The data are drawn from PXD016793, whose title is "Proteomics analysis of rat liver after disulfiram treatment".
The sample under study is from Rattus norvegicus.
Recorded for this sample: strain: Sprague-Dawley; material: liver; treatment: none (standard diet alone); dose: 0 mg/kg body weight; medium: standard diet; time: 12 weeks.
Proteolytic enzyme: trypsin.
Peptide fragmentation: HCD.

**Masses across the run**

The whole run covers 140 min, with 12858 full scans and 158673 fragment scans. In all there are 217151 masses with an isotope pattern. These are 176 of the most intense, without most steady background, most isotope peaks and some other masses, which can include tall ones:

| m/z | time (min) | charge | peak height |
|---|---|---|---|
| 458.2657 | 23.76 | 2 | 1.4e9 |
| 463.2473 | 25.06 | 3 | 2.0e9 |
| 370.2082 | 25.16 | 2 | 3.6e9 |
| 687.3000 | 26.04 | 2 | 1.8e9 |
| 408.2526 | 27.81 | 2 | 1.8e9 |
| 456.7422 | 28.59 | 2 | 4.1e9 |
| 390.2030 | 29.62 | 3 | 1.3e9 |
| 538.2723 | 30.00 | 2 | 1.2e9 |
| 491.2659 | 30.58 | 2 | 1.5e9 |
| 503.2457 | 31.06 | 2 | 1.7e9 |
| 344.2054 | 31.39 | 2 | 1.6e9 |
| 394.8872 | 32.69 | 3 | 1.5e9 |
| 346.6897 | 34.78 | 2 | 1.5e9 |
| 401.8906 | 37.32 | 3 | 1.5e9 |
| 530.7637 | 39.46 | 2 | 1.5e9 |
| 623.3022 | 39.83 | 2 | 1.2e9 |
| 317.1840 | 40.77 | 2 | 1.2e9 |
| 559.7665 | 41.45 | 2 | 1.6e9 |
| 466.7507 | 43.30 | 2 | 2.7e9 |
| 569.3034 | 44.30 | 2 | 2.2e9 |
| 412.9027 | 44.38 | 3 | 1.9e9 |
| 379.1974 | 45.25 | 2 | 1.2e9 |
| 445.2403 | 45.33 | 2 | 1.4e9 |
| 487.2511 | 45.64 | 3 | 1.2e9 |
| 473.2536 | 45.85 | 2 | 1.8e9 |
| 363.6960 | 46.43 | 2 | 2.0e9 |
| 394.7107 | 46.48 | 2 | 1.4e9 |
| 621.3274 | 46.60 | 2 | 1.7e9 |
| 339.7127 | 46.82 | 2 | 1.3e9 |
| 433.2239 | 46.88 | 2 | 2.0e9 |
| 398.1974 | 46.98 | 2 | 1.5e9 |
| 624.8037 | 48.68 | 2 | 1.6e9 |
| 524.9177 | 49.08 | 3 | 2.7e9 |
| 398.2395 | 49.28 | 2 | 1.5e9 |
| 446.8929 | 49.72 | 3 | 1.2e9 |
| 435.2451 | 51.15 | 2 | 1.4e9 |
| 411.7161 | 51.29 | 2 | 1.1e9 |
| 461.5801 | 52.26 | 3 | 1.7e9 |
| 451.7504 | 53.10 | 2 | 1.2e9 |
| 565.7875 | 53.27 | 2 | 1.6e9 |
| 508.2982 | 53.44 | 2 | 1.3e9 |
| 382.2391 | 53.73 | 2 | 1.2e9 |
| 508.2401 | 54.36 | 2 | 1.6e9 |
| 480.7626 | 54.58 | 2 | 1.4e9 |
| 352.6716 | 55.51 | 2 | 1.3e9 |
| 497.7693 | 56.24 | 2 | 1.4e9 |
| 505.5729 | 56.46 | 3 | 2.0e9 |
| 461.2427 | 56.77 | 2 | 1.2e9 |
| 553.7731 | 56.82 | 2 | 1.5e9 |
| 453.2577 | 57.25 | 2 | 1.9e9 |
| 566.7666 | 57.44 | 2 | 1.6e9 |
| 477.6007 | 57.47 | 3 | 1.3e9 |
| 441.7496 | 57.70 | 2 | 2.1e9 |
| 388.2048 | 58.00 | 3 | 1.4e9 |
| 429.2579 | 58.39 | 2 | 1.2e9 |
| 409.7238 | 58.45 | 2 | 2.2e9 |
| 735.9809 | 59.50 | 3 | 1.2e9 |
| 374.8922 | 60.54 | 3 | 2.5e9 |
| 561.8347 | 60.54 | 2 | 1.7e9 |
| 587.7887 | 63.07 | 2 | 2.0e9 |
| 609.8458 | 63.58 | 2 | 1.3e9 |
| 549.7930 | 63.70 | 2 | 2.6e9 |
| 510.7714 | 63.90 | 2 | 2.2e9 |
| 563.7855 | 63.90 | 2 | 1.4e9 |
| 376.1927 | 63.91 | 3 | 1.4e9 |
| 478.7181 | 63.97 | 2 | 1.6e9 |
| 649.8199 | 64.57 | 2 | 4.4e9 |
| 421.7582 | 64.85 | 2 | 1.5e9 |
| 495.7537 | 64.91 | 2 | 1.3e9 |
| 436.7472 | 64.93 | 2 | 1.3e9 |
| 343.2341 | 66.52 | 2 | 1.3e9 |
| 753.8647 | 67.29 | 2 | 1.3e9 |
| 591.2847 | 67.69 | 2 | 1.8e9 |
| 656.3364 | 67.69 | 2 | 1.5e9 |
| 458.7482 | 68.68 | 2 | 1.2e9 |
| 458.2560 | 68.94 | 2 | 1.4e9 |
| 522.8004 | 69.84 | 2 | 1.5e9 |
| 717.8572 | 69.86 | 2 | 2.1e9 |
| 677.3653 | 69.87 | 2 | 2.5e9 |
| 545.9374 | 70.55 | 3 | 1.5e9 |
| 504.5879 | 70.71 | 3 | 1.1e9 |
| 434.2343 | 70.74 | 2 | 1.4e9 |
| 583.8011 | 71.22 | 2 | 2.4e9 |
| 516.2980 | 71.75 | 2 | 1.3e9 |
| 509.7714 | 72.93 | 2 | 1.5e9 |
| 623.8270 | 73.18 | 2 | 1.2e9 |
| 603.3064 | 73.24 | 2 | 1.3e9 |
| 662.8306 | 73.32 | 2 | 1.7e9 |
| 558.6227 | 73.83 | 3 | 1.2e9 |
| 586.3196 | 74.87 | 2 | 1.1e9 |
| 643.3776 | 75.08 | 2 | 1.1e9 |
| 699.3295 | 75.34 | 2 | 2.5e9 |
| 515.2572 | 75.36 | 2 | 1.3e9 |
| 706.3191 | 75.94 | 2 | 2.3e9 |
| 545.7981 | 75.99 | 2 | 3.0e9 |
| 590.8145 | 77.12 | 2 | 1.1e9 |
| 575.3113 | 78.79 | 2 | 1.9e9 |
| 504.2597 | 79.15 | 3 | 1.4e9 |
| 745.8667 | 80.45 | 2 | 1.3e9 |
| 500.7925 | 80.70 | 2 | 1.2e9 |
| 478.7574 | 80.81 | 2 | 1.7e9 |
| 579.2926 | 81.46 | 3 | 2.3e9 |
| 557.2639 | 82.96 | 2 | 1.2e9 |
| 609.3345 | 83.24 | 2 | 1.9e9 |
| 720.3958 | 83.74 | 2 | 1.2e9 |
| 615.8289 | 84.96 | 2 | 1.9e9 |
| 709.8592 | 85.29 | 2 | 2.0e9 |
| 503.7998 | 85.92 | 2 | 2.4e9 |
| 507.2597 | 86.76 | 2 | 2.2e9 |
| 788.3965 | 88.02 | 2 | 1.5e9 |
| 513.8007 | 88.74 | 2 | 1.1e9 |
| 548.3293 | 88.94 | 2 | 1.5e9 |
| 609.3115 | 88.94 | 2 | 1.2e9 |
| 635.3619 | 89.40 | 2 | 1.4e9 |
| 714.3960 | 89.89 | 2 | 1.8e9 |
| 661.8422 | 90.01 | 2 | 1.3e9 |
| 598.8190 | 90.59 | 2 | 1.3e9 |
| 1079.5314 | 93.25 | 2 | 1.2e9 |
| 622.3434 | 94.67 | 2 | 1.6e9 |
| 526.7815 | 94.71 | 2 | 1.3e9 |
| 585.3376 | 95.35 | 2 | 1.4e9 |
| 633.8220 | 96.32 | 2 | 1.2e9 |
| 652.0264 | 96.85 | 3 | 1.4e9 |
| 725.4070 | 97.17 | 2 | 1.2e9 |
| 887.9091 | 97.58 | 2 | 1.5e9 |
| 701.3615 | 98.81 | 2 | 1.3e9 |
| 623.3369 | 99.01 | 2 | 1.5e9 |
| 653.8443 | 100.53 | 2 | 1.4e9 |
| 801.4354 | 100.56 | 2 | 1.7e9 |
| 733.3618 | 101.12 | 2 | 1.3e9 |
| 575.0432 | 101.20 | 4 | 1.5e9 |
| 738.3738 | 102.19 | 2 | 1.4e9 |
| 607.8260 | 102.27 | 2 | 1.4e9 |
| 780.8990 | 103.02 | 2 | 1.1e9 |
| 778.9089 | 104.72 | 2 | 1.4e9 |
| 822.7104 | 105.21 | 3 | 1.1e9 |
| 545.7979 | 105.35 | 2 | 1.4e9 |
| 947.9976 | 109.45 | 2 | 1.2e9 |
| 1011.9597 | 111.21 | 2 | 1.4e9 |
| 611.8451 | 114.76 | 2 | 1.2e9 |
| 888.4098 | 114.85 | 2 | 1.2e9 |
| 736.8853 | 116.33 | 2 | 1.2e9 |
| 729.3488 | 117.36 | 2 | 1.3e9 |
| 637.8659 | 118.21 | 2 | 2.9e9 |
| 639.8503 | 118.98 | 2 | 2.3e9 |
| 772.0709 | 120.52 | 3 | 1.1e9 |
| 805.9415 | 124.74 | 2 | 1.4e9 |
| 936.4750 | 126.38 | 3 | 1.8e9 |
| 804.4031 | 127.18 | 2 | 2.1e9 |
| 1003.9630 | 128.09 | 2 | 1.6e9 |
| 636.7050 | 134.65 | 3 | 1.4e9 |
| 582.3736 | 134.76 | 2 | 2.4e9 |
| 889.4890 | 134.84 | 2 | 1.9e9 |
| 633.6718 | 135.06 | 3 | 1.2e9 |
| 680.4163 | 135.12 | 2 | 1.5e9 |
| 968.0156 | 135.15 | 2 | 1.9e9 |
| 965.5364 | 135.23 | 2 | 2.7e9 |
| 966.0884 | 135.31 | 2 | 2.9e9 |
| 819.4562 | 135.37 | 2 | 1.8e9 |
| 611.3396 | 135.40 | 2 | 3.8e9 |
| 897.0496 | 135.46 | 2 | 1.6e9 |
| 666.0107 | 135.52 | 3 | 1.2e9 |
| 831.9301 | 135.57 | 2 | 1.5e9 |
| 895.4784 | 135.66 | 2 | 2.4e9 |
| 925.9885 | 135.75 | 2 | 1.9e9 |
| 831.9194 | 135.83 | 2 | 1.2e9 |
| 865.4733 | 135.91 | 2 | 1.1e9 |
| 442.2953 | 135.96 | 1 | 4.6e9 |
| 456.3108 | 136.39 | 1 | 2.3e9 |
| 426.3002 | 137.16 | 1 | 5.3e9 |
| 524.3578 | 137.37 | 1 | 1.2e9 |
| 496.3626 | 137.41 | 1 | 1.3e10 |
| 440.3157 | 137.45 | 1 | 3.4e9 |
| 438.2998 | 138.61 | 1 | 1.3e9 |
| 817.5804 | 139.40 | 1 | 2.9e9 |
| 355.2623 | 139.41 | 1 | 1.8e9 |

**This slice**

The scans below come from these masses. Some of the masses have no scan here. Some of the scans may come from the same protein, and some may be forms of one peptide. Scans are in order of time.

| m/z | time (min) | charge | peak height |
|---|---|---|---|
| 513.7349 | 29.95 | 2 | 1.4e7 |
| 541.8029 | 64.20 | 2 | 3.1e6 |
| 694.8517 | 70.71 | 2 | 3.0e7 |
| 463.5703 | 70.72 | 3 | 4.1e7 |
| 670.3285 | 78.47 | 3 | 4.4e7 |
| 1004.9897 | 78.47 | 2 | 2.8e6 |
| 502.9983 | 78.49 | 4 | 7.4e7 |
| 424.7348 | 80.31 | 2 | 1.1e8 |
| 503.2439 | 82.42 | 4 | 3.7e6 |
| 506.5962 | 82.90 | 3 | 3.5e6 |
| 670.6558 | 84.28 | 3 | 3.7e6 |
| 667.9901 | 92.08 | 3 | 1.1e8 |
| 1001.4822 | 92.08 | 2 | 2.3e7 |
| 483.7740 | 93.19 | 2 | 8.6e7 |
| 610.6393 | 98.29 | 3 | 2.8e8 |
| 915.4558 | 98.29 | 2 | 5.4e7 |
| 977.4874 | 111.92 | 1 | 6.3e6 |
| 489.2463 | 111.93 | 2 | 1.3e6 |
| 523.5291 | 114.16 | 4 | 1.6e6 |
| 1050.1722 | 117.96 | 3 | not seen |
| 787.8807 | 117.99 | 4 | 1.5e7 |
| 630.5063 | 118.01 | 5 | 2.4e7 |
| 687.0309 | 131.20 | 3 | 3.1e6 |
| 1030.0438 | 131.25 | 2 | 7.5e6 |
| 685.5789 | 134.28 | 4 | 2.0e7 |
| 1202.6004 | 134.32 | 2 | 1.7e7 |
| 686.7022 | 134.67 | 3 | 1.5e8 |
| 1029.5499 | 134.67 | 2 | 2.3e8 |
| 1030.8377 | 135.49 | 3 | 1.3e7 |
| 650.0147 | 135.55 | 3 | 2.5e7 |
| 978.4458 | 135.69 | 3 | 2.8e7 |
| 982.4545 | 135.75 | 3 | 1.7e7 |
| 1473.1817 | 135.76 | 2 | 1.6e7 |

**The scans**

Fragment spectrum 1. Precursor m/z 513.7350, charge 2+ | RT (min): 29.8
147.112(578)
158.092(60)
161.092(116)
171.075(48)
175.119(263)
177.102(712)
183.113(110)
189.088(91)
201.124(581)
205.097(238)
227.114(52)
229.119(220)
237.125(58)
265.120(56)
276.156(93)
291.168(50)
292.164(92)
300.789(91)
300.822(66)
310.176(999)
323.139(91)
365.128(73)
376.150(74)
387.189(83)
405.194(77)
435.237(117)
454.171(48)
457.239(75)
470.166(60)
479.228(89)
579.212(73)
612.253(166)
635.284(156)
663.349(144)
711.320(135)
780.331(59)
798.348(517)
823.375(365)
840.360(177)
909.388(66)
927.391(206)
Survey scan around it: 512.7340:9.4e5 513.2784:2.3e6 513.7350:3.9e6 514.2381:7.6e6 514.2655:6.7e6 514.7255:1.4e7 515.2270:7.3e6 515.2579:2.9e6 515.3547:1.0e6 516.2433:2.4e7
Hits:
- VEYTEEEK | 0.99
Source protein: Phenylalanine-4-hydroxylase (Pah, P04176)
Peak assignments: 147.112 -> y1; 201.124 -> a2; 229.119 -> b2; 276.156 -> y2; 387.189 -> y3-H2O; 405.194 -> y3; 635.284 -> y5; 780.331 -> y6-H2O; 798.348 -> y6; 909.388 -> y7-H2O; 927.391 -> y7

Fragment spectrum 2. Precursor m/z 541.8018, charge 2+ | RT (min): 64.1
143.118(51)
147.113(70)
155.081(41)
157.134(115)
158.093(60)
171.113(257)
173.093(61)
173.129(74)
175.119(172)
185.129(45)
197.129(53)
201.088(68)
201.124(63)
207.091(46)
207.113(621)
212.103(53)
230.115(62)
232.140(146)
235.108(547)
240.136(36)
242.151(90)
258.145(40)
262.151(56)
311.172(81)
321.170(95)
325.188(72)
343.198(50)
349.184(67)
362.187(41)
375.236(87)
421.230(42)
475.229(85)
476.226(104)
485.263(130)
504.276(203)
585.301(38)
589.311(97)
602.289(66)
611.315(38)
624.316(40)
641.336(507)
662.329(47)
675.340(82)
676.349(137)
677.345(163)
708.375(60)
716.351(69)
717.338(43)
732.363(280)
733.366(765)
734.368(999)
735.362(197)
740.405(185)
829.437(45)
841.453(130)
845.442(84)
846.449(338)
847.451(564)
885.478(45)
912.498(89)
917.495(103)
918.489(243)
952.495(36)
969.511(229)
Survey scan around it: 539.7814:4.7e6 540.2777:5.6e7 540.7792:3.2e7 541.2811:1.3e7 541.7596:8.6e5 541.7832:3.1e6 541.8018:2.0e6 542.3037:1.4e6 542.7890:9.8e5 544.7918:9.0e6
Hits:
- IGATVHELSR | 0.99
Source protein: Phenylalanine-4-hydroxylase (Pah, P04176)
Peak assignments: 143.118 -> a2; 158.093 -> y1-NH3; 171.113 -> b2; 175.119 -> y1; 212.103 -> int. GAT-H2O; 230.115 -> int. GAT; 242.151 -> b3; 262.151 -> y2; 321.170 -> y5++; 325.188 -> b4-H2O; 343.198 -> b4; 375.236 -> y3; 421.230 -> y7++; 485.263 -> y9++; 504.276 -> y4; 624.316 -> y5-NH3; 641.336 -> y5; 708.375 -> b7; 740.405 -> y6; 841.453 -> y7; 912.498 -> y8; 969.511 -> y9

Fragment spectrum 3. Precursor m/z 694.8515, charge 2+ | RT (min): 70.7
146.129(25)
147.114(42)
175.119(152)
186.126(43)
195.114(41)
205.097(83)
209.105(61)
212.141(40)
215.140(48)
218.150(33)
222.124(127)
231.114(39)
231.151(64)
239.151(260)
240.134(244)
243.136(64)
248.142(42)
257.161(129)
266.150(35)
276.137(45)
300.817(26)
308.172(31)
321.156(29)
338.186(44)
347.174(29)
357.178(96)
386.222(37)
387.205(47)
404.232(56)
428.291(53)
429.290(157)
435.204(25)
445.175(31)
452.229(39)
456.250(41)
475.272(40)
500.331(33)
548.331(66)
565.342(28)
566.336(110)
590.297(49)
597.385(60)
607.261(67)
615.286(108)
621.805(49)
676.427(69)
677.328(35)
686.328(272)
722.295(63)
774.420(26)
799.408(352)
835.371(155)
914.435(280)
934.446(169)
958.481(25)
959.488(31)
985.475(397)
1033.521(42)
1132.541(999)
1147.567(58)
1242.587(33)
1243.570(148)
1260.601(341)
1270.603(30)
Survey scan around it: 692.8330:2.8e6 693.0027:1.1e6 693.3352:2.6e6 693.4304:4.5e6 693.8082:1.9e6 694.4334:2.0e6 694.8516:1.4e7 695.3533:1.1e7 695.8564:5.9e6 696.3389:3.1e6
Hits:
- KQFADIAYNYR | 0.99
Source protein: Phenylalanine-4-hydroxylase (Pah, P04176)
Peak assignments: 175.119 -> y1; 239.151 -> b2-H2O; 240.134 -> b2-NH3; 248.142 -> int. QF-CO; 257.161 -> b2; 276.137 -> int. QF; 321.156 -> y2-NH3; 338.186 -> y2; 347.174 -> int. QFA; 386.222 -> b3-H2O; 387.205 -> b3-NH3; 404.232 -> b3; 435.204 -> y3-NH3; 452.229 -> y3; 475.272 -> b4; 590.297 -> b5; 615.286 -> y4; 621.805 -> y10-H2O++; 686.328 -> y5; 774.420 -> b7; 799.408 -> y6; 914.435 -> y7; 985.475 -> y8; 1033.521 -> b9-H2O; 1132.541 -> y9; 1242.587 -> y10-H2O; 1243.570 -> y10-NH3; 1260.601 -> y10

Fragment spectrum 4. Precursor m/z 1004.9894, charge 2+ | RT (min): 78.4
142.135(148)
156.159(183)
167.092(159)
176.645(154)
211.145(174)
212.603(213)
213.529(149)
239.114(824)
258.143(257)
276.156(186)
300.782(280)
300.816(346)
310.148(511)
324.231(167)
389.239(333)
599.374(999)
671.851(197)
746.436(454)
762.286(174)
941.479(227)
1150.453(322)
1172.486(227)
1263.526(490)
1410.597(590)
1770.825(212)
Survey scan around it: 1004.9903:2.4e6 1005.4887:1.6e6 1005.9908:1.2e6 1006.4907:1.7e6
Hits:
- THAC[Carbamidomethyl]YEHNHIFPLLEK | 0.99
Source protein: Phenylalanine-4-hydroxylase (Pah, P04176)
Peak assignments: 211.145 -> int. PL; 239.114 -> b2; 258.143 -> y2-H2O; 276.156 -> y2; 310.148 -> b3; 389.239 -> y3; 599.374 -> y5; 746.436 -> y6; 762.286 -> b6; 1150.453 -> b9; 1263.526 -> b10; 1410.597 -> b11

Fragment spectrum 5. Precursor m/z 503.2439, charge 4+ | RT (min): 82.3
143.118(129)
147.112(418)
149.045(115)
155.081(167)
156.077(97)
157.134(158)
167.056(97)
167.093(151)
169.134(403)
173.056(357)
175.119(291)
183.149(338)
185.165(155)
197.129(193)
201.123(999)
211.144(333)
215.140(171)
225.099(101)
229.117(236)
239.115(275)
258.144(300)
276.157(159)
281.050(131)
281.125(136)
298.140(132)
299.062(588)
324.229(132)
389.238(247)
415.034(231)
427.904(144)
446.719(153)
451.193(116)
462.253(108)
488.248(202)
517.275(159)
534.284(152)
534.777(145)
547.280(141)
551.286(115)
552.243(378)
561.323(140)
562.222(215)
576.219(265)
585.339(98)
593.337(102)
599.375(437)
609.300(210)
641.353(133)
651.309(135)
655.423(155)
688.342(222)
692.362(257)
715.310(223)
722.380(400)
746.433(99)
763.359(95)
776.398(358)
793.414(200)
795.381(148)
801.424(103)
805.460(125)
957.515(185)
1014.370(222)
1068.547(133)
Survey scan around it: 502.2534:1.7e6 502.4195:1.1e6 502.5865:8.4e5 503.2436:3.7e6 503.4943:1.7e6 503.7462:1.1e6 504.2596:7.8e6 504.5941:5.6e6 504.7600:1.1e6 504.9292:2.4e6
Compared with scan 4, this peptide measures about 0.98 Da heavier. Recurring here: scan 4's b2, y2, y3 and y5.
Hits:
- THAC[Carbamidomethyl]YEHN[Deamidated]HIFPLLEK | 0.90
Source protein: Phenylalanine-4-hydroxylase (Pah, P04176)
Peak assignments: 147.112 -> y1; 239.115 -> b2; 258.144 -> y2-H2O; 276.157 -> y2; 389.238 -> y3; 576.219 -> b9++; 599.375 -> y5; 1014.370 -> b8

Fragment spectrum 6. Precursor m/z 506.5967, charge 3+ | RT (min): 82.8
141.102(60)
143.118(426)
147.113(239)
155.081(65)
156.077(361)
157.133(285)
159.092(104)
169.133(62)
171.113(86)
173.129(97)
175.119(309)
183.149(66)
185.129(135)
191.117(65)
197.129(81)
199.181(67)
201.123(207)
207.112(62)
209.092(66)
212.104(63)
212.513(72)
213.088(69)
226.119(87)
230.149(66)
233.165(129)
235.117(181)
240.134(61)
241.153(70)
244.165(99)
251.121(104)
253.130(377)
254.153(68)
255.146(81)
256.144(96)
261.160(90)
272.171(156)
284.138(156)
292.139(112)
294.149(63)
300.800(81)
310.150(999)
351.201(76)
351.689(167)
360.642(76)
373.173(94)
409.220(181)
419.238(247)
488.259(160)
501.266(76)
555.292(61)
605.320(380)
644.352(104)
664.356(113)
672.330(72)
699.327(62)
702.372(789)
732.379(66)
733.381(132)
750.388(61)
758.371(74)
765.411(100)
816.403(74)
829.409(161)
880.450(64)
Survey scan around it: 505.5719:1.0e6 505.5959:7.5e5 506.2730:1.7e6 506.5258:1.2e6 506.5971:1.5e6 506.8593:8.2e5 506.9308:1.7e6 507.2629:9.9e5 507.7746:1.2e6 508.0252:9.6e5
Hits:
- DKEKN[Deamidated]TVPWFPR | 0.95
Source protein: Phenylalanine-4-hydroxylase (Pah, P04176)
Peak assignments: 159.092 -> imm. W; 175.119 -> y1; 226.119 -> b2-H2O; 255.146 -> y2-NH3; 272.171 -> y2; 351.689 -> y5++; 373.173 -> b3; 419.238 -> y3; 501.266 -> b4; 605.320 -> y4; 672.330 -> b11++; 699.327 -> b6-H2O; 702.372 -> y5; 816.403 -> b7

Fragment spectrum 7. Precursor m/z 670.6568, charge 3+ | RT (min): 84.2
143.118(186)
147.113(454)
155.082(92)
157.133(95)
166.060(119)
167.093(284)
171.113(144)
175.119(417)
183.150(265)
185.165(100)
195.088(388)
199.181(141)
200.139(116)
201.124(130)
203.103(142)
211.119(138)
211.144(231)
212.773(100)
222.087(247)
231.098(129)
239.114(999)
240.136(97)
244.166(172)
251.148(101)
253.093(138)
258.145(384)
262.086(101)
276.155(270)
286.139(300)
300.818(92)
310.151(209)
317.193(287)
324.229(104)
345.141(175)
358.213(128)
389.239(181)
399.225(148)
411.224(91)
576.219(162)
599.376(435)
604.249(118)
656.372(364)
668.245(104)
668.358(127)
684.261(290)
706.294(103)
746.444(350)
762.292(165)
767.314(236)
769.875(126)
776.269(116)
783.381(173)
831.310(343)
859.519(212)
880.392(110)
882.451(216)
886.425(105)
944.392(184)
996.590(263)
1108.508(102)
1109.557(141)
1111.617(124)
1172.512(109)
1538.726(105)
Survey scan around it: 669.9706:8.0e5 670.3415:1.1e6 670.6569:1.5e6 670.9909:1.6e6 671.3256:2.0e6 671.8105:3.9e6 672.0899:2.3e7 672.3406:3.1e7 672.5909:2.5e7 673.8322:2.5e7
Same neutral mass as scan 5, in a different charge state, but 2 min later. The peaks in common include scan 5's b2, b9++, y1, y2, y3 and y5.
Hits:
- THAC[Carbamidomethyl]YEHN[Deamidated]HIFPLLEK | 0.98
Source protein: Phenylalanine-4-hydroxylase (Pah, P04176)
Peak assignments: 147.113 -> y1; 211.119 -> a2; 239.114 -> b2; 258.145 -> y2-H2O; 276.155 -> y2; 310.151 -> b3; 324.229 -> int. PLL; 358.213 -> int. IFP; 389.239 -> y3; 576.219 -> b9++; 599.376 -> y5; 706.294 -> b11++; 746.444 -> y6; 762.292 -> b6; 886.425 -> y14++; 996.590 -> y8; 1111.617 -> y9

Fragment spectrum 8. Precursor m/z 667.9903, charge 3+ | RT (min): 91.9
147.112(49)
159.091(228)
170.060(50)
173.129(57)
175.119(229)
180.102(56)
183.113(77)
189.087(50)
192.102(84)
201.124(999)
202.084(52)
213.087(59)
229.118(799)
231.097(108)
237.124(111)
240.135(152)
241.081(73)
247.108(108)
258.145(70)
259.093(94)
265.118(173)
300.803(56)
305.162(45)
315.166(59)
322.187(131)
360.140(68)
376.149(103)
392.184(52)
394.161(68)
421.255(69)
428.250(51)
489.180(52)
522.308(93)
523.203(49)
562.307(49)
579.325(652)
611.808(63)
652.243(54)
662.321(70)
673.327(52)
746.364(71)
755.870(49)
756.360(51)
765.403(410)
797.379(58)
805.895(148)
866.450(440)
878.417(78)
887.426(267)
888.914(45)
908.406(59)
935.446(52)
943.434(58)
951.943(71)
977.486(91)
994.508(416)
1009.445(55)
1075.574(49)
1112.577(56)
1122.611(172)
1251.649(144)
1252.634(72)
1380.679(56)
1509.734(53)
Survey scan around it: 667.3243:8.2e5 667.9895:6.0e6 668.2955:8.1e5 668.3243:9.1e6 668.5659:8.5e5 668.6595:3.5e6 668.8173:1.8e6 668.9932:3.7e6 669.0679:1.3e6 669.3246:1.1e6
Against scan 1, the neutral mass is about 975.49 Da heavier. Recurring here: that scan's b2. Shifted by that mass: that scan's y1 to 1122.611 (y9 here), y2 to 1251.649 (y10 here), y3 to 1380.679 (y11 here).
Hits:
- VEYTEEEKQTWGTVFR | 0.99
Source protein: Phenylalanine-4-hydroxylase (Pah, P04176)
Peak assignments: 159.091 -> imm. W; 175.119 -> y1; 201.124 -> a2; 213.087 -> int. TE-H2O; 229.118 -> b2; 231.097 -> int. TE; 237.124 -> int. YT-CO; 240.135 -> int. EK-H2O; 241.081 -> int. EE-H2O; 247.108 -> int. YT-H2O; 258.145 -> int. EK; 259.093 -> int. EE; 265.118 -> int. YT; 305.162 -> y2-NH3; 322.187 -> y2; 360.140 -> int. TEE; 376.149 -> int. EYT-H2O; 392.184 -> b3; 394.161 -> int. EYT; 421.255 -> y3; 489.180 -> int. TEEE; 522.308 -> y4; 523.203 -> int. EYTE; 579.325 -> y5; 662.321 -> p-NH3+++; 746.364 -> y12-H2O++; 765.403 -> y6; 797.379 -> y13-NH3++; 805.895 -> y13++; 866.450 -> y7; 878.417 -> y14-H2O++; 887.426 -> y14++; 943.434 -> y15-NH3++; 951.943 -> y15++; 977.486 -> y8-NH3; 994.508 -> y8; 1122.611 -> y9; 1251.649 -> y10; 1380.679 -> y11; 1509.734 -> y12

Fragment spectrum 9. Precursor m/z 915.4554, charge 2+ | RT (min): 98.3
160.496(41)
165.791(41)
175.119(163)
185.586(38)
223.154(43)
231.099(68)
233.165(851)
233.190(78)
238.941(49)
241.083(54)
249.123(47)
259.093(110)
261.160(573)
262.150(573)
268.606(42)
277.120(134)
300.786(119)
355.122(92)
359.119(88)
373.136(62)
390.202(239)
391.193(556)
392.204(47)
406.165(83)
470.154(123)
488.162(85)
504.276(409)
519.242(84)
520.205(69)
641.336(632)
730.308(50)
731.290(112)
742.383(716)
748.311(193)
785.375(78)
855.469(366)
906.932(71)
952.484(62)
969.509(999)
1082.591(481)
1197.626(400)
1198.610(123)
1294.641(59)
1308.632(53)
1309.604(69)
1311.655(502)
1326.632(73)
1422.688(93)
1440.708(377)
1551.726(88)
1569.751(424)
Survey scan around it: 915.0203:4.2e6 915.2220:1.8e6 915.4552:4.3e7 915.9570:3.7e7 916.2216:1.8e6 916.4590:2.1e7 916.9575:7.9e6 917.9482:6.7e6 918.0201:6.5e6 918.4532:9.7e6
Hits:
- LFEENDINLTHIESR | 0.99
Source protein: Phenylalanine-4-hydroxylase (Pah, P04176)
Peak assignments: 175.119 -> y1; 231.099 -> int. EE-CO; 233.165 -> a2; 241.083 -> int. EE-H2O; 249.123 -> int. FE-CO; 259.093 -> int. EE; 261.160 -> b2; 262.150 -> y2; 277.120 -> int. FE; 355.122 -> int. EEN-H2O; 359.119 -> int. END; 373.136 -> int. EEN; 390.202 -> b3; 391.193 -> y3; 488.162 -> int. EEND; 504.276 -> y4; 519.242 -> b4; 520.205 -> int. FEEN; 641.336 -> y5; 730.308 -> b6-H2O; 731.290 -> b6-NH3; 742.383 -> y6; 748.311 -> b6; 785.375 -> y13++; 855.469 -> y7; 906.932 -> p-NH3++; 952.484 -> y8-NH3; 969.509 -> y8; 1082.591 -> y9; 1197.626 -> y10; 1294.641 -> y11-NH3; 1308.632 -> b11-H2O; 1309.604 -> b11-NH3; 1311.655 -> y11; 1326.632 -> b11; 1422.688 -> b12-NH3; 1440.708 -> y12; 1551.726 -> b13-NH3; 1569.751 -> y13

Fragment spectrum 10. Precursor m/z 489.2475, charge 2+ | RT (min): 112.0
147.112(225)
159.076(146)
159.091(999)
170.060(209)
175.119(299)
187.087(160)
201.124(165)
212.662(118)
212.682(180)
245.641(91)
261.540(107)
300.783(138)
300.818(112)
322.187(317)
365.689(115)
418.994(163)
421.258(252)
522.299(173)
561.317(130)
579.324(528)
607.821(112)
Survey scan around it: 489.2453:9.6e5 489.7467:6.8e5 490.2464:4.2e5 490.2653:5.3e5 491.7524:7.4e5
Relative to scan 8, the neutral mass is about 1024.47 Da lighter. The peaks in common include that scan's y1, y2, y3, y4 and y5.
Hits:
- [Gln->pyro-Glu]-QTWGTVFR | 0.99
Source protein: Phenylalanine-4-hydroxylase (Pah, P04176)
Peak assignments: 159.076 -> int. GT; 159.091 -> imm. W; 175.119 -> y1; 201.124 -> int. TV; 322.187 -> y2; 421.258 -> y3; 522.299 -> y4; 561.317 -> y5-H2O; 579.324 -> y5

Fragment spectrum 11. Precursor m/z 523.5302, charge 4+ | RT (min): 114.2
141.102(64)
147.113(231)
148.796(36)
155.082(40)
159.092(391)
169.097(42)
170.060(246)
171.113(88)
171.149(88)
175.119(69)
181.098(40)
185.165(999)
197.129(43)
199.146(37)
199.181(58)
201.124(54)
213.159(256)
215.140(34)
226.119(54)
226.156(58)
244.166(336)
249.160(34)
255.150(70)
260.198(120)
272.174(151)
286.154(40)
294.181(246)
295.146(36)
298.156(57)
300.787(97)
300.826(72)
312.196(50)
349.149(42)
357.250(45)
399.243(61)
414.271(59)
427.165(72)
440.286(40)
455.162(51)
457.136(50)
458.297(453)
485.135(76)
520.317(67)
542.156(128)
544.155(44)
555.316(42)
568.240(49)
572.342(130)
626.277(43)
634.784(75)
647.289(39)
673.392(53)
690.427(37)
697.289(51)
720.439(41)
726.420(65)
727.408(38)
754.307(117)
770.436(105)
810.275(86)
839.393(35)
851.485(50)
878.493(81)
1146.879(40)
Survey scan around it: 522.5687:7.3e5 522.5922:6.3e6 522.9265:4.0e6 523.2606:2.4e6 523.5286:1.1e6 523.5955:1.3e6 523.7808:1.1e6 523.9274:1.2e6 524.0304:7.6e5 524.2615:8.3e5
Hits: not identified

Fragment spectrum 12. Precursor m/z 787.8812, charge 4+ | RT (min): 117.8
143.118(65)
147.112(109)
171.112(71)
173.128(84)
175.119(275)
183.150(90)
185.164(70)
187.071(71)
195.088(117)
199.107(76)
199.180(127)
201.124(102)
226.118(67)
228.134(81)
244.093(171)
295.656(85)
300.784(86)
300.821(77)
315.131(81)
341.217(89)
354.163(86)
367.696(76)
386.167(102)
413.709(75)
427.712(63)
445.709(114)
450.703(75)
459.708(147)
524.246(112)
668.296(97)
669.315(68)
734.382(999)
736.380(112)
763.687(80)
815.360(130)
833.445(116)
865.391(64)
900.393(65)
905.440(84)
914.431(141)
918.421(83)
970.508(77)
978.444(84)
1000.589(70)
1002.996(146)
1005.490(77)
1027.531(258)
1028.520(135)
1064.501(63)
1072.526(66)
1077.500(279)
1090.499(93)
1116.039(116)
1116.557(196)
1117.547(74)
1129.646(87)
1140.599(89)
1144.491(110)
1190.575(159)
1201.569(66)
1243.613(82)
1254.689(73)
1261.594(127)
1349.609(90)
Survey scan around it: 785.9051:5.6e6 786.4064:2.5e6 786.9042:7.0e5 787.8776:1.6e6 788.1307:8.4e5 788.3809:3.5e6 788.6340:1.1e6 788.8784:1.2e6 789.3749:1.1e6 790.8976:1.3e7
Hits:
- HGSKPM[Oxidation]YTPEPDIC[Carbamidomethyl]HELLGHVPLFSDR | 0.90
Source protein: Phenylalanine-4-hydroxylase (Pah, P04176)
Peak assignments: 175.119 -> y1; 195.088 -> b2; 367.696 -> y6++; 450.703 -> b8-H2O++; 459.708 -> b8++; 524.246 -> y4; 734.382 -> y6; 815.360 -> b14++; 833.445 -> y7; 900.393 -> b8-H2O; 918.421 -> b8; 970.508 -> y8; 1002.996 -> y17++; 1027.531 -> y9; 1116.039 -> y19++; 1140.599 -> y10; 1144.491 -> b10

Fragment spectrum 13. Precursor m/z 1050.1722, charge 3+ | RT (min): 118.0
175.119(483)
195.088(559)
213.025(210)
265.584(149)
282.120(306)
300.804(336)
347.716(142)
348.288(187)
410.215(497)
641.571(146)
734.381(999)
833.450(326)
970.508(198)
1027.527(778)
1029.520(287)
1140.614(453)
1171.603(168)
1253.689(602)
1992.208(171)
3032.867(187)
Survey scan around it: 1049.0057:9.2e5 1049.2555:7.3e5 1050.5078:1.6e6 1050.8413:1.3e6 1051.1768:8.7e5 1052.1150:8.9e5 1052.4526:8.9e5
Same neutral mass as scan 12, at another charge and at about the same time. Recurring here: that scan's b2, y1, y6, y7, y8, y9 and y10.
Hits:
- HGSKPM[Oxidation]YTPEPDIC[Carbamidomethyl]HELLGHVPLFSDR | 0.90
Source protein: Phenylalanine-4-hydroxylase (Pah, P04176)
Peak assignments: 175.119 -> y1; 195.088 -> b2; 282.120 -> b3; 410.215 -> b4; 734.381 -> y6; 833.450 -> y7; 970.508 -> y8; 1027.527 -> y9; 1140.614 -> y10; 1253.689 -> y11

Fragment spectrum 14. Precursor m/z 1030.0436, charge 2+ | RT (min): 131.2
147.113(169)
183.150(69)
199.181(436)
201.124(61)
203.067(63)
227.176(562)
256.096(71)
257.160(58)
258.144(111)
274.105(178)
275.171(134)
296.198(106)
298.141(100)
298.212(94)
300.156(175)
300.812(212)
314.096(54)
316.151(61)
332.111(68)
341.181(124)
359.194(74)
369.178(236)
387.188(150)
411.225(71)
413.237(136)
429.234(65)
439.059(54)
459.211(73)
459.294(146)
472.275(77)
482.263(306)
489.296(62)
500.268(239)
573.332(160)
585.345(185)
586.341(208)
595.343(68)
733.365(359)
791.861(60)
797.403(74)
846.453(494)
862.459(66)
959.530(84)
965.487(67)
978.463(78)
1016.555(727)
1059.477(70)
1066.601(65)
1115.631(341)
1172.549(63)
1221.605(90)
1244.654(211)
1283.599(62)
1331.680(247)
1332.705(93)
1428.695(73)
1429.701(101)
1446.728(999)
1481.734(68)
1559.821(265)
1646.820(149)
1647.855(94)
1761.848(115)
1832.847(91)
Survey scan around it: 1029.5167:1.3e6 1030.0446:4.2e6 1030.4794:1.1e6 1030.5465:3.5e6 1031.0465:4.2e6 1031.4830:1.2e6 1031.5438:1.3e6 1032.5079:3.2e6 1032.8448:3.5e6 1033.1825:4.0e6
Hits:
- ILADSIN[Deamidated]SEVGILC[Carbamidomethyl]NALQK | 0.99
Source protein: Phenylalanine-4-hydroxylase (Pah, P04176)
Peak assignments: 147.113 -> y1; 199.181 -> a2; 201.124 -> int. SI; 203.067 -> int. DS; 227.176 -> b2; 257.160 -> y2-H2O; 258.144 -> y2-NH3; 274.105 -> int. ADS; 275.171 -> y2; 298.141 -> int. DSI-H2O; 298.212 -> b3; 300.156 -> int. LAD; 314.096 -> int. N[Deamidated]SE-H2O; 316.151 -> int. DSI; 332.111 -> int. N[Deamidated]SE; 387.188 -> int. LADS; 413.237 -> b4; 459.294 -> y4; 472.275 -> a5; 482.263 -> b5-H2O; 500.268 -> b5; 573.332 -> y5; 595.343 -> b6-H2O; 733.365 -> y6; 797.403 -> b8-H2O; 846.453 -> y7; 959.530 -> y8; 1016.555 -> y9; 1115.631 -> y10; 1244.654 -> y11; 1331.680 -> y12; 1428.695 -> y13-H2O; 1429.701 -> y13-NH3; 1446.728 -> y13; 1559.821 -> y14; 1646.820 -> y15; 1761.848 -> y16

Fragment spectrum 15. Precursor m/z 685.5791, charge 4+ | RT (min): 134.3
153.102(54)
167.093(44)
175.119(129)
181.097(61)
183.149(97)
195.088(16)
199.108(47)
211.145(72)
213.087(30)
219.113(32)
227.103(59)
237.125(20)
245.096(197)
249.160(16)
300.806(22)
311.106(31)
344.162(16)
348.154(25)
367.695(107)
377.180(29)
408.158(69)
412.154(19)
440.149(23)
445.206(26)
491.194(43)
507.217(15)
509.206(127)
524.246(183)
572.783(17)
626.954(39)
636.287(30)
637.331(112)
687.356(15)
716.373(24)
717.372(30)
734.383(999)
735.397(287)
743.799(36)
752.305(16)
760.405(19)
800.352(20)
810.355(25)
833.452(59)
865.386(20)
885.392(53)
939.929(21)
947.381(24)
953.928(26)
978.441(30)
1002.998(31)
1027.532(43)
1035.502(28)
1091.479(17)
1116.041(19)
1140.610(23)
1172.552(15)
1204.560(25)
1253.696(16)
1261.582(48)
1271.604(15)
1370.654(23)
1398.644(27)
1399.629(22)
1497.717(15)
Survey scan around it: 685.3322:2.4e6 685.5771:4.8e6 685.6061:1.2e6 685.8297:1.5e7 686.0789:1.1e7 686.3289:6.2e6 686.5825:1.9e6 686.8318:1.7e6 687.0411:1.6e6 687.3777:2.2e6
Relative to scan 13, this peptide measures about 409.21 Da lighter. The peaks in common include scan 13's y1, y6, y7, y9, y10 and y11.
Hits:
- PM[Oxidation]YTPEPDIC[Carbamidomethyl]HELLGHVPLFSDR | 0.95
- P[Oxidation]MYTPEPDIC[Carbamidomethyl]HELLGHVPLFSDR | 0.05
Source protein: Phenylalanine-4-hydroxylase (Pah, P04176)
Peak assignments, taking the likeliest candidate: 167.093 -> int. GH-CO; 175.119 -> y1; 181.097 -> b2-CH4SO; 183.149 -> int. PL-CO; 195.088 -> int. GH; 199.108 -> int. TP; 211.145 -> int. PL; 213.087 -> int. PD; 227.103 -> int. PE; 245.096 -> b2; 311.106 -> int. M[Oxidation]Y; 344.162 -> b3-CH4SO; 367.695 -> y6++; 377.180 -> y3; 408.158 -> b3; 412.154 -> int. M[Oxidation]YT; 445.206 -> b4-CH4SO; 491.194 -> b4-H2O; 507.217 -> y4-NH3; 509.206 -> b4; 524.246 -> y4; 636.287 -> b16+++; 637.331 -> y5; 716.373 -> y6-H2O; 734.383 -> y6; 743.799 -> b12++; 752.305 -> int. PDIC[Carbamidomethyl]HE; 760.405 -> y13++; 800.352 -> b13++; 833.452 -> y7; 885.392 -> b15++; 947.381 -> b8; 953.928 -> b16++; 1002.998 -> y17++; 1027.532 -> y9; 1116.041 -> y19++; 1140.610 -> y10; 1253.696 -> y11

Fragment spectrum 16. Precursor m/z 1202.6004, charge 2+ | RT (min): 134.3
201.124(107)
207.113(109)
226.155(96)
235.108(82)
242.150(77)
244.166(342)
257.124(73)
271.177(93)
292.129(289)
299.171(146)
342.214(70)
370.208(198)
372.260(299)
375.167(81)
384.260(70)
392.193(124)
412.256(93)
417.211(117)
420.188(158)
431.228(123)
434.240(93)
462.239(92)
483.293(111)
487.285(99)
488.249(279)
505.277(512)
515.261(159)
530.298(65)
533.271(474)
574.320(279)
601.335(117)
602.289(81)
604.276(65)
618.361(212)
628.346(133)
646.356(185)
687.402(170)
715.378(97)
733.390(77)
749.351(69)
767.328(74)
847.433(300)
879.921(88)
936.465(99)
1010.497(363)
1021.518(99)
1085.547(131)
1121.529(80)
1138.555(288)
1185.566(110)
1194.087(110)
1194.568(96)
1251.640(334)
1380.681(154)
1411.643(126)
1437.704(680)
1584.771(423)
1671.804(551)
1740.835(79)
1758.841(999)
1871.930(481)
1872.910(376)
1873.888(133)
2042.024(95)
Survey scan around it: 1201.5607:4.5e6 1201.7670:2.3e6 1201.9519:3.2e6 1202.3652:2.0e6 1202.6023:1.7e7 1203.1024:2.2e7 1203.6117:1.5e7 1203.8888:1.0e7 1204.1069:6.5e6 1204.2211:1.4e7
Hits:
- AYGAGLLSSFGELQYC[Carbamidomethyl]LSDKPK | 0.99
Source protein: Phenylalanine-4-hydroxylase (Pah, P04176)
Peak assignments: 201.124 -> int. LS; 207.113 -> a2; 226.155 -> y2-H2O; 235.108 -> b2; 242.150 -> int. LQ; 244.166 -> y2; 292.129 -> b3; 299.171 -> int. GAGL; 372.260 -> y3; 392.193 -> a5; 420.188 -> b5; 487.285 -> y4; 505.277 -> a6; 515.261 -> b6-H2O; 533.271 -> b6; 574.320 -> y5; 618.361 -> a7; 628.346 -> b7-H2O; 646.356 -> b7; 687.402 -> y6; 715.378 -> b8-H2O; 733.390 -> b8; 847.433 -> y7; 879.921 -> y15++; 936.465 -> y16++; 1010.497 -> y8; 1021.518 -> y18++; 1085.547 -> y20++; 1121.529 -> y9-NH3; 1138.555 -> y9; 1194.087 -> p-NH3++; 1251.640 -> y10; 1380.681 -> y11; 1437.704 -> y12; 1584.771 -> y13; 1671.804 -> y14; 1740.835 -> y15-H2O; 1758.841 -> y15; 1871.930 -> y16; 2042.024 -> y18

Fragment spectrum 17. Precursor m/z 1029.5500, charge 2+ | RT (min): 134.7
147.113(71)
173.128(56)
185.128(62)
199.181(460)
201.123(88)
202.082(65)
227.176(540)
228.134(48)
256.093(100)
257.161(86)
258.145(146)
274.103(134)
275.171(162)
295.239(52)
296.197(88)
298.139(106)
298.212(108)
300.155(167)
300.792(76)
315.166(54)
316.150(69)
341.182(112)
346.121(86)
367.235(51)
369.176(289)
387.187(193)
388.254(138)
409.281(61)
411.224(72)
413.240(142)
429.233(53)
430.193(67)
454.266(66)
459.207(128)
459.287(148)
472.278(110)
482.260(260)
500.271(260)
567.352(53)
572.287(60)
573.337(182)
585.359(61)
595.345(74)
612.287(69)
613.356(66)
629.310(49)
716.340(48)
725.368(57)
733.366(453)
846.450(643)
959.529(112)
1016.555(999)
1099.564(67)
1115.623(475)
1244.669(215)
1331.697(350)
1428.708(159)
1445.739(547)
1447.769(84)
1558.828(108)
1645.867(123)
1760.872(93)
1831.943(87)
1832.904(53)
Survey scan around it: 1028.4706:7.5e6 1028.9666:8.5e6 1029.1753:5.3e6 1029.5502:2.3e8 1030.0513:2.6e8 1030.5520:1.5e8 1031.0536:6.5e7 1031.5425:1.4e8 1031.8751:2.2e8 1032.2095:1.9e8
Compared with scan 14, the neutral mass is about 0.99 Da lighter. The peaks in common include scan 14's y5, y6, y7, y8, y9, y10, y11 and y12. Shifted by that mass: scan 14's y13 to 1445.739, y14 to 1558.828, y15 to 1645.867, y16 to 1760.872.
Hits:
- ILADSINSEVGILC[Carbamidomethyl]NALQK | 0.99
Source protein: Phenylalanine-4-hydroxylase (Pah, P04176)
Peak assignments: 147.113 -> y1; 173.128 -> int. SI-CO; 185.128 -> int. LA; 199.181 -> a2; 201.123 -> int. SI; 202.082 -> int. NS; 227.176 -> b2; 228.134 -> int. IN; 256.093 -> int. ADS-H2O; 257.161 -> y2-H2O; 258.145 -> y2-NH3; 274.103 -> int. ADS; 275.171 -> y2; 298.139 -> int. DSI-H2O; 298.212 -> b3; 300.155 -> int. LAD; 315.166 -> int. SIN; 316.150 -> int. DSI; 387.187 -> int. LADS; 388.254 -> y3; 413.240 -> b4; 430.193 -> int. DSIN; 459.287 -> y4; 472.278 -> a5; 482.260 -> b5-H2O; 500.271 -> b5; 573.337 -> y5; 585.359 -> a6; 595.345 -> b6-H2O; 613.356 -> b6; 716.340 -> y6-NH3; 733.366 -> y6; 846.450 -> y7; 959.529 -> y8; 1016.555 -> y9; 1099.564 -> b11; 1115.623 -> y10; 1244.669 -> y11; 1331.697 -> y12; 1428.708 -> y13-NH3; 1445.739 -> y13; 1558.828 -> y14; 1645.867 -> y15; 1760.872 -> y16

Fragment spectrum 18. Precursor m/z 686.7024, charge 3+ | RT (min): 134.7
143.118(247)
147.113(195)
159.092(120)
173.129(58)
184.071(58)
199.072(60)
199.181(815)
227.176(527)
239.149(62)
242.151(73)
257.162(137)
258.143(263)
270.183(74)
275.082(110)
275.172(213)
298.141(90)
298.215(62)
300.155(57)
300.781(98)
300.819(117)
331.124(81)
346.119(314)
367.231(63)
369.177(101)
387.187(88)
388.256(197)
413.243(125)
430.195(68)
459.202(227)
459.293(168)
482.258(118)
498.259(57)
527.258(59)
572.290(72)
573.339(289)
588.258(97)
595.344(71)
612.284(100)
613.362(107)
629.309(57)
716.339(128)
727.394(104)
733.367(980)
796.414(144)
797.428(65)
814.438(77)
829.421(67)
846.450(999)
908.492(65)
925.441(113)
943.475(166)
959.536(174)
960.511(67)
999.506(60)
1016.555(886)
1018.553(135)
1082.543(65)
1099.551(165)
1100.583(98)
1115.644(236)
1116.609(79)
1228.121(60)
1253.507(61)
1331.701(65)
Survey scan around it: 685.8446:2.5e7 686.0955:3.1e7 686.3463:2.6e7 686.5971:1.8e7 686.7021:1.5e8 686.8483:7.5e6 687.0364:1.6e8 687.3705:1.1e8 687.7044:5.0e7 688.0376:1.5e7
Same neutral mass as scan 17, in a different charge state and at about the same time. Shared peaks include scan 17's y3, y4, y5, y6, y7, y8, y9 and y12.
Hits:
- ILADSINSEVGILC[Carbamidomethyl]NALQK | 0.99
Source protein: Phenylalanine-4-hydroxylase (Pah, P04176)
Peak assignments: 147.113 -> y1; 199.181 -> a2; 227.176 -> b2; 242.151 -> int. LQ; 257.162 -> y2-H2O; 258.143 -> y2-NH3; 270.183 -> int. VGI; 275.082 -> int. C[Carbamidomethyl]N; 275.172 -> y2; 298.215 -> b3; 300.155 -> int. LAD; 331.124 -> int. NSE; 346.119 -> int. C[Carbamidomethyl]NA; 387.187 -> int. LADS; 388.256 -> y3; 413.243 -> b4; 430.195 -> int. DSIN; 459.202 -> int. LC[Carbamidomethyl]NA; 459.293 -> y4; 482.258 -> b5-H2O; 573.339 -> y5; 595.344 -> b6-H2O; 613.362 -> b6; 716.339 -> y6-NH3; 727.394 -> b7; 733.367 -> y6; 796.414 -> b8-H2O; 814.438 -> b8; 829.421 -> y7-NH3; 846.450 -> y7; 943.475 -> b9; 959.536 -> y8; 1016.555 -> y9; 1082.543 -> b11-NH3; 1099.551 -> b11; 1331.701 -> y12

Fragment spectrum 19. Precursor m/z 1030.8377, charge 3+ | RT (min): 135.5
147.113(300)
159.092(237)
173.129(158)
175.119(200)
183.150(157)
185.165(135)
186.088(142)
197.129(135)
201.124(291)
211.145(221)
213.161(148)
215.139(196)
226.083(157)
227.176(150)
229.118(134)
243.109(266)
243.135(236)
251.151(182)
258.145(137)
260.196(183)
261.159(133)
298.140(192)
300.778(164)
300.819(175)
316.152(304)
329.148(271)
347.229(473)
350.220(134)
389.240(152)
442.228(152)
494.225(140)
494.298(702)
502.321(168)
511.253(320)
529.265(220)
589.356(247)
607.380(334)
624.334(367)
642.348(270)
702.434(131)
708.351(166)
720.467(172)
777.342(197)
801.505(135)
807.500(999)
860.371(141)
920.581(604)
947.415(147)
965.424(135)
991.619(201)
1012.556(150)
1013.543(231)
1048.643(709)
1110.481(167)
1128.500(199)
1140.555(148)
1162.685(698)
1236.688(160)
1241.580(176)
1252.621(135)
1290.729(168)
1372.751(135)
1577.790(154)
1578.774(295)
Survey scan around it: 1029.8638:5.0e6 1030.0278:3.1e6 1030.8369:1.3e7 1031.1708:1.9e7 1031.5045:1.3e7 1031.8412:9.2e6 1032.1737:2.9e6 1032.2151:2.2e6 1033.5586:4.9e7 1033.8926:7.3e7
Hits:
- LSDFGQETSYIEDNSNQNGAISLIFSLK | 0.99
Source protein: Phenylalanine-4-hydroxylase (Pah, P04176)
Peak assignments: 147.113 -> y1; 173.129 -> a2; 186.088 -> int. GQ; 201.124 -> b2; 215.139 -> int. IE-CO; 227.176 -> int. LI; 243.109 -> int. NQ; 243.135 -> int. IE; 260.196 -> y2; 261.159 -> int. IF; 298.140 -> b3-H2O; 316.152 -> b3; 347.229 -> y3; 494.298 -> y4; 607.380 -> y5; 720.467 -> y6; 777.342 -> b7; 807.500 -> y7; 860.371 -> b8-H2O; 920.581 -> y8; 947.415 -> b9-H2O; 965.424 -> b9; 991.619 -> y9; 1048.643 -> y10; 1110.481 -> b10-H2O; 1128.500 -> b10; 1162.685 -> y11; 1241.580 -> b11; 1290.729 -> y12

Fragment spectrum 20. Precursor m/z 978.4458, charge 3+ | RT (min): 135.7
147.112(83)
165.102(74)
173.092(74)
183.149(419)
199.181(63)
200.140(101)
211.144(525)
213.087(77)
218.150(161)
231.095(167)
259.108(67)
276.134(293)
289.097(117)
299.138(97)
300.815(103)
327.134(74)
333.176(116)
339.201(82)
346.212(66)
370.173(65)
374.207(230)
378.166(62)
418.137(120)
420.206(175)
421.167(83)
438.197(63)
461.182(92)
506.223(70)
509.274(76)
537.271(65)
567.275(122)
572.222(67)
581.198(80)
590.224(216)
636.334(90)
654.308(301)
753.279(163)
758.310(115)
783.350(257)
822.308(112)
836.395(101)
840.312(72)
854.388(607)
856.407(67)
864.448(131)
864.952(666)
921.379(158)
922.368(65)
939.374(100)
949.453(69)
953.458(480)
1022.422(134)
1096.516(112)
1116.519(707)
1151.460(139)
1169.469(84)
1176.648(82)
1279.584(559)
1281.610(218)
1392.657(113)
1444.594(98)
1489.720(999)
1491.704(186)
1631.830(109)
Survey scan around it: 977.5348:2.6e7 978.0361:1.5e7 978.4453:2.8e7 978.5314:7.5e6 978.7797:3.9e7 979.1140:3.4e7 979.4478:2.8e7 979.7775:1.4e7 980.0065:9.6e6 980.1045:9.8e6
Hits:
- TAC[Carbamidomethyl]QEYSVTEFQPLYYVAESFSDAK | 0.99
Source protein: Phenylalanine-4-hydroxylase (Pah, P04176)
Peak assignments: 147.112 -> y1; 173.092 -> b2; 183.149 -> int. PL-CO; 200.140 -> y2-H2O; 211.144 -> int. PL; 213.087 -> int. TE-H2O; 218.150 -> y2; 231.095 -> int. TE; 276.134 -> int. FQ; 289.097 -> int. C[Carbamidomethyl]Q; 299.138 -> int. YY-CO; 327.134 -> int. YY; 333.176 -> y3; 339.201 -> int. QPL; 374.207 -> int. PLY; 378.166 -> int. TEF; 418.137 -> int. C[Carbamidomethyl]QE; 420.206 -> y4; 461.182 -> b4; 506.223 -> int. TEFQ; 537.271 -> int. PLYY; 567.275 -> y5; 581.198 -> int. C[Carbamidomethyl]QEY; 590.224 -> b5; 636.334 -> int. PLYYV; 654.308 -> y6; 753.279 -> b6; 783.350 -> y7; 822.308 -> b7-H2O; 840.312 -> b7; 854.388 -> y8; 921.379 -> b8-H2O; 922.368 -> b8-NH3; 939.374 -> b8; 953.458 -> y9; 1022.422 -> b9-H2O; 1116.519 -> y10; 1151.460 -> b10-H2O; 1169.469 -> b10; 1279.584 -> y11; 1392.657 -> y12; 1444.594 -> b12; 1489.720 -> y13

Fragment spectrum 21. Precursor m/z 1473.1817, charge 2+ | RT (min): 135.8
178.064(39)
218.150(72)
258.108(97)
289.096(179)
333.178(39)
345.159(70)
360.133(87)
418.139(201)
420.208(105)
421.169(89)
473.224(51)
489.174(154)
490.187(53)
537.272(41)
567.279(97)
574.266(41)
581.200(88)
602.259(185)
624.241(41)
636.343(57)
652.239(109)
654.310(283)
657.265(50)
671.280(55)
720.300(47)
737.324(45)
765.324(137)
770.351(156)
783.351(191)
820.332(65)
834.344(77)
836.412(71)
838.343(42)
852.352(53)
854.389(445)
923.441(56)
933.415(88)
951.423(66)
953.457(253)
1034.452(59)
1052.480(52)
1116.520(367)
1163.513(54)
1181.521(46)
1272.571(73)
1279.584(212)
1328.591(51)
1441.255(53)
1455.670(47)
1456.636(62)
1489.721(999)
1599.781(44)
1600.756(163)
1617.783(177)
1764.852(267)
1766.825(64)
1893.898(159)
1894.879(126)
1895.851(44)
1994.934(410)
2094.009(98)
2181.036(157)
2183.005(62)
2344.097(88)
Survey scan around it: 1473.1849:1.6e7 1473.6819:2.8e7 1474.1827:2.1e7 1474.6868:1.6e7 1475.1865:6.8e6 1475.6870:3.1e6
Hits:
- IAC[Carbamidomethyl]QEYSVTEFQPLYYVAESFSDAK | 0.99
Source protein: a variant or close relative of Phenylalanine-4-hydroxylase (Pah, P04176)
Peak assignments: 218.150 -> y2; 258.108 -> int. QE; 289.096 -> int. C[Carbamidomethyl]Q; 333.178 -> y3; 345.159 -> b3; 360.133 -> int. AC[Carbamidomethyl]Q; 418.139 -> int. C[Carbamidomethyl]QE; 420.208 -> y4; 421.169 -> int. QEY; 473.224 -> b4; 489.174 -> int. AC[Carbamidomethyl]QE; 537.272 -> int. PLYY; 567.279 -> y5; 574.266 -> a5; 581.200 -> int. C[Carbamidomethyl]QEY; 602.259 -> b5; 636.343 -> int. PLYYV; 654.310 -> y6; 737.324 -> a6; 765.324 -> b6; 783.351 -> y7; 834.344 -> b7-H2O; 852.352 -> b7; 854.389 -> y8; 933.415 -> b8-H2O; 951.423 -> b8; 953.457 -> y9; 1034.452 -> b9-H2O; 1052.480 -> b9; 1116.520 -> y10; 1163.513 -> b10-H2O; 1181.521 -> b10; 1279.584 -> y11; 1328.591 -> b11; 1456.636 -> b12; 1489.721 -> y13; 1599.781 -> y14-H2O; 1600.756 -> y14-NH3; 1617.783 -> y14; 1764.852 -> y15; 1893.898 -> y16; 1994.934 -> y17; 2094.009 -> y18; 2181.036 -> y19; 2344.097 -> y20

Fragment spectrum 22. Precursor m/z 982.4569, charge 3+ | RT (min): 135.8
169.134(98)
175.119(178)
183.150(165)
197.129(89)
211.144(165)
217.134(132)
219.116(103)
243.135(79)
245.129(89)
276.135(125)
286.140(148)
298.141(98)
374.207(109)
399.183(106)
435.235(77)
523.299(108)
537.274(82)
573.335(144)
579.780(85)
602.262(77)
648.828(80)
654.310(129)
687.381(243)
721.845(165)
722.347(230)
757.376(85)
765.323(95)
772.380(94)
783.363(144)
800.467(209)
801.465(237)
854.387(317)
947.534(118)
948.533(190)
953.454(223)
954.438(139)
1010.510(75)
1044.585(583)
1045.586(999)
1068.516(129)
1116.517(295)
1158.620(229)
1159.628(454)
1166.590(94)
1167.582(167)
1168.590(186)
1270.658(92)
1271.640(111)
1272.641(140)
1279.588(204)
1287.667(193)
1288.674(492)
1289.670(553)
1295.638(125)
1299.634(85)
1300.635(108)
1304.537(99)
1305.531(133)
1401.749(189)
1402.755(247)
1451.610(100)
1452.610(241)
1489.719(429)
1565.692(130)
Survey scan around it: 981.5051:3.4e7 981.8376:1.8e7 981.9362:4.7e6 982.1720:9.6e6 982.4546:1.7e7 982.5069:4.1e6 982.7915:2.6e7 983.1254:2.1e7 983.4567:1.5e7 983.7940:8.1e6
Same neutral mass as scan 21, in a different charge state and at about the same time. The peaks in common include scan 21's b6, y6, y7, y8, y9, y10, y11 and y13.
Hits:
- IAC[Carbamidomethyl]QEYSVTEFQPLYYVAESFSDAK | 0.90
Source protein: a variant or close relative of Phenylalanine-4-hydroxylase (Pah, P04176)
Peak assignments: 602.262 -> b5; 654.310 -> y6; 765.323 -> b6; 783.363 -> y7; 854.387 -> y8; 953.454 -> y9; 1116.517 -> y10; 1279.588 -> y11; 1489.719 -> y13

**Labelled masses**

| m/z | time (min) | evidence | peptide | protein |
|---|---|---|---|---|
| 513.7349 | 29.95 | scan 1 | VEYTEEEK | Pah |
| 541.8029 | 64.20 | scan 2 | IGATVHELSR | Pah |
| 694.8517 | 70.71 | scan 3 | KQFADIAYNYR | Pah |
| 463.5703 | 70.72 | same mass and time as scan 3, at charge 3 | KQFADIAYNYR | Pah |
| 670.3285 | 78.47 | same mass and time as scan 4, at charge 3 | THAC[Carbamidomethyl]YEHNHIFPLLEK | Pah |
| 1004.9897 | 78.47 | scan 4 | THAC[Carbamidomethyl]YEHNHIFPLLEK | Pah |
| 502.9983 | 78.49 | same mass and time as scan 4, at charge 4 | THAC[Carbamidomethyl]YEHNHIFPLLEK | Pah |
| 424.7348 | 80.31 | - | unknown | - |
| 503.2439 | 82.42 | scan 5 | THAC[Carbamidomethyl]YEHN[Deamidated]HIFPLLEK | Pah |
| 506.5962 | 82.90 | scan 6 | DKEKN[Deamidated]TVPWFPR | Pah |
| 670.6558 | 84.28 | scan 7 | THAC[Carbamidomethyl]YEHN[Deamidated]HIFPLLEK | Pah |
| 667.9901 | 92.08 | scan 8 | VEYTEEEKQTWGTVFR | Pah |
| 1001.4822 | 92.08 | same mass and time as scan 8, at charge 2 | VEYTEEEKQTWGTVFR | Pah |
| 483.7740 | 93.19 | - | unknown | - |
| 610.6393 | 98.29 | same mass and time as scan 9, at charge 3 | LFEENDINLTHIESR | Pah |
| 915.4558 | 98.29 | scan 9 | LFEENDINLTHIESR | Pah |
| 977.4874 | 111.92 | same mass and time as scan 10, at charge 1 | [Gln->pyro-Glu]-QTWGTVFR | Pah |
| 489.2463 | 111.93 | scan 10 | [Gln->pyro-Glu]-QTWGTVFR | Pah |
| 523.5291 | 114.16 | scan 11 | unknown | - |
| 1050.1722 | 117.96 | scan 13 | HGSKPM[Oxidation]YTPEPDIC[Carbamidomethyl]HELLGHVPLFSDR | Pah |
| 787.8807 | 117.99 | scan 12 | HGSKPM[Oxidation]YTPEPDIC[Carbamidomethyl]HELLGHVPLFSDR | Pah |
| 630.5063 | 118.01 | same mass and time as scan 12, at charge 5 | HGSKPM[Oxidation]YTPEPDIC[Carbamidomethyl]HELLGHVPLFSDR | Pah |
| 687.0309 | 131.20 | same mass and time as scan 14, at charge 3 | ILADSIN[Deamidated]SEVGILC[Carbamidomethyl]NALQK | Pah |
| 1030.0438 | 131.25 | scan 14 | ILADSIN[Deamidated]SEVGILC[Carbamidomethyl]NALQK | Pah |
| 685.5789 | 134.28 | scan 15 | PM[Oxidation]YTPEPDIC[Carbamidomethyl]HELLGHVPLFSDR (site uncertain) | Pah |
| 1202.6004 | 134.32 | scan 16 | AYGAGLLSSFGELQYC[Carbamidomethyl]LSDKPK | Pah |
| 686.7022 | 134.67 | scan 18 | ILADSINSEVGILC[Carbamidomethyl]NALQK | Pah |
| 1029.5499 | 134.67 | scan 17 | ILADSINSEVGILC[Carbamidomethyl]NALQK | Pah |
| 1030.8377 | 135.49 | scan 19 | LSDFGQETSYIEDNSNQNGAISLIFSLK | Pah |
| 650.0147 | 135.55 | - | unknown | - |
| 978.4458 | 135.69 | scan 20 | TAC[Carbamidomethyl]QEYSVTEFQPLYYVAESFSDAK | Pah |
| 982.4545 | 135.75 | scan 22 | IAC[Carbamidomethyl]QEYSVTEFQPLYYVAESFSDAK | a variant or close relative of Pah |
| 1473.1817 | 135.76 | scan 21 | IAC[Carbamidomethyl]QEYSVTEFQPLYYVAESFSDAK | a variant or close relative of Pah |

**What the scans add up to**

- Scans 1, 2, 3, 4, 5, 6, 7, 8, 9, 10, 12, 13, 14, 15, 16, 17, 18, 19, 20, 21 and 22: 15 peptides of Phenylalanine-4-hydroxylase (Pah, P04176) or of its close relatives.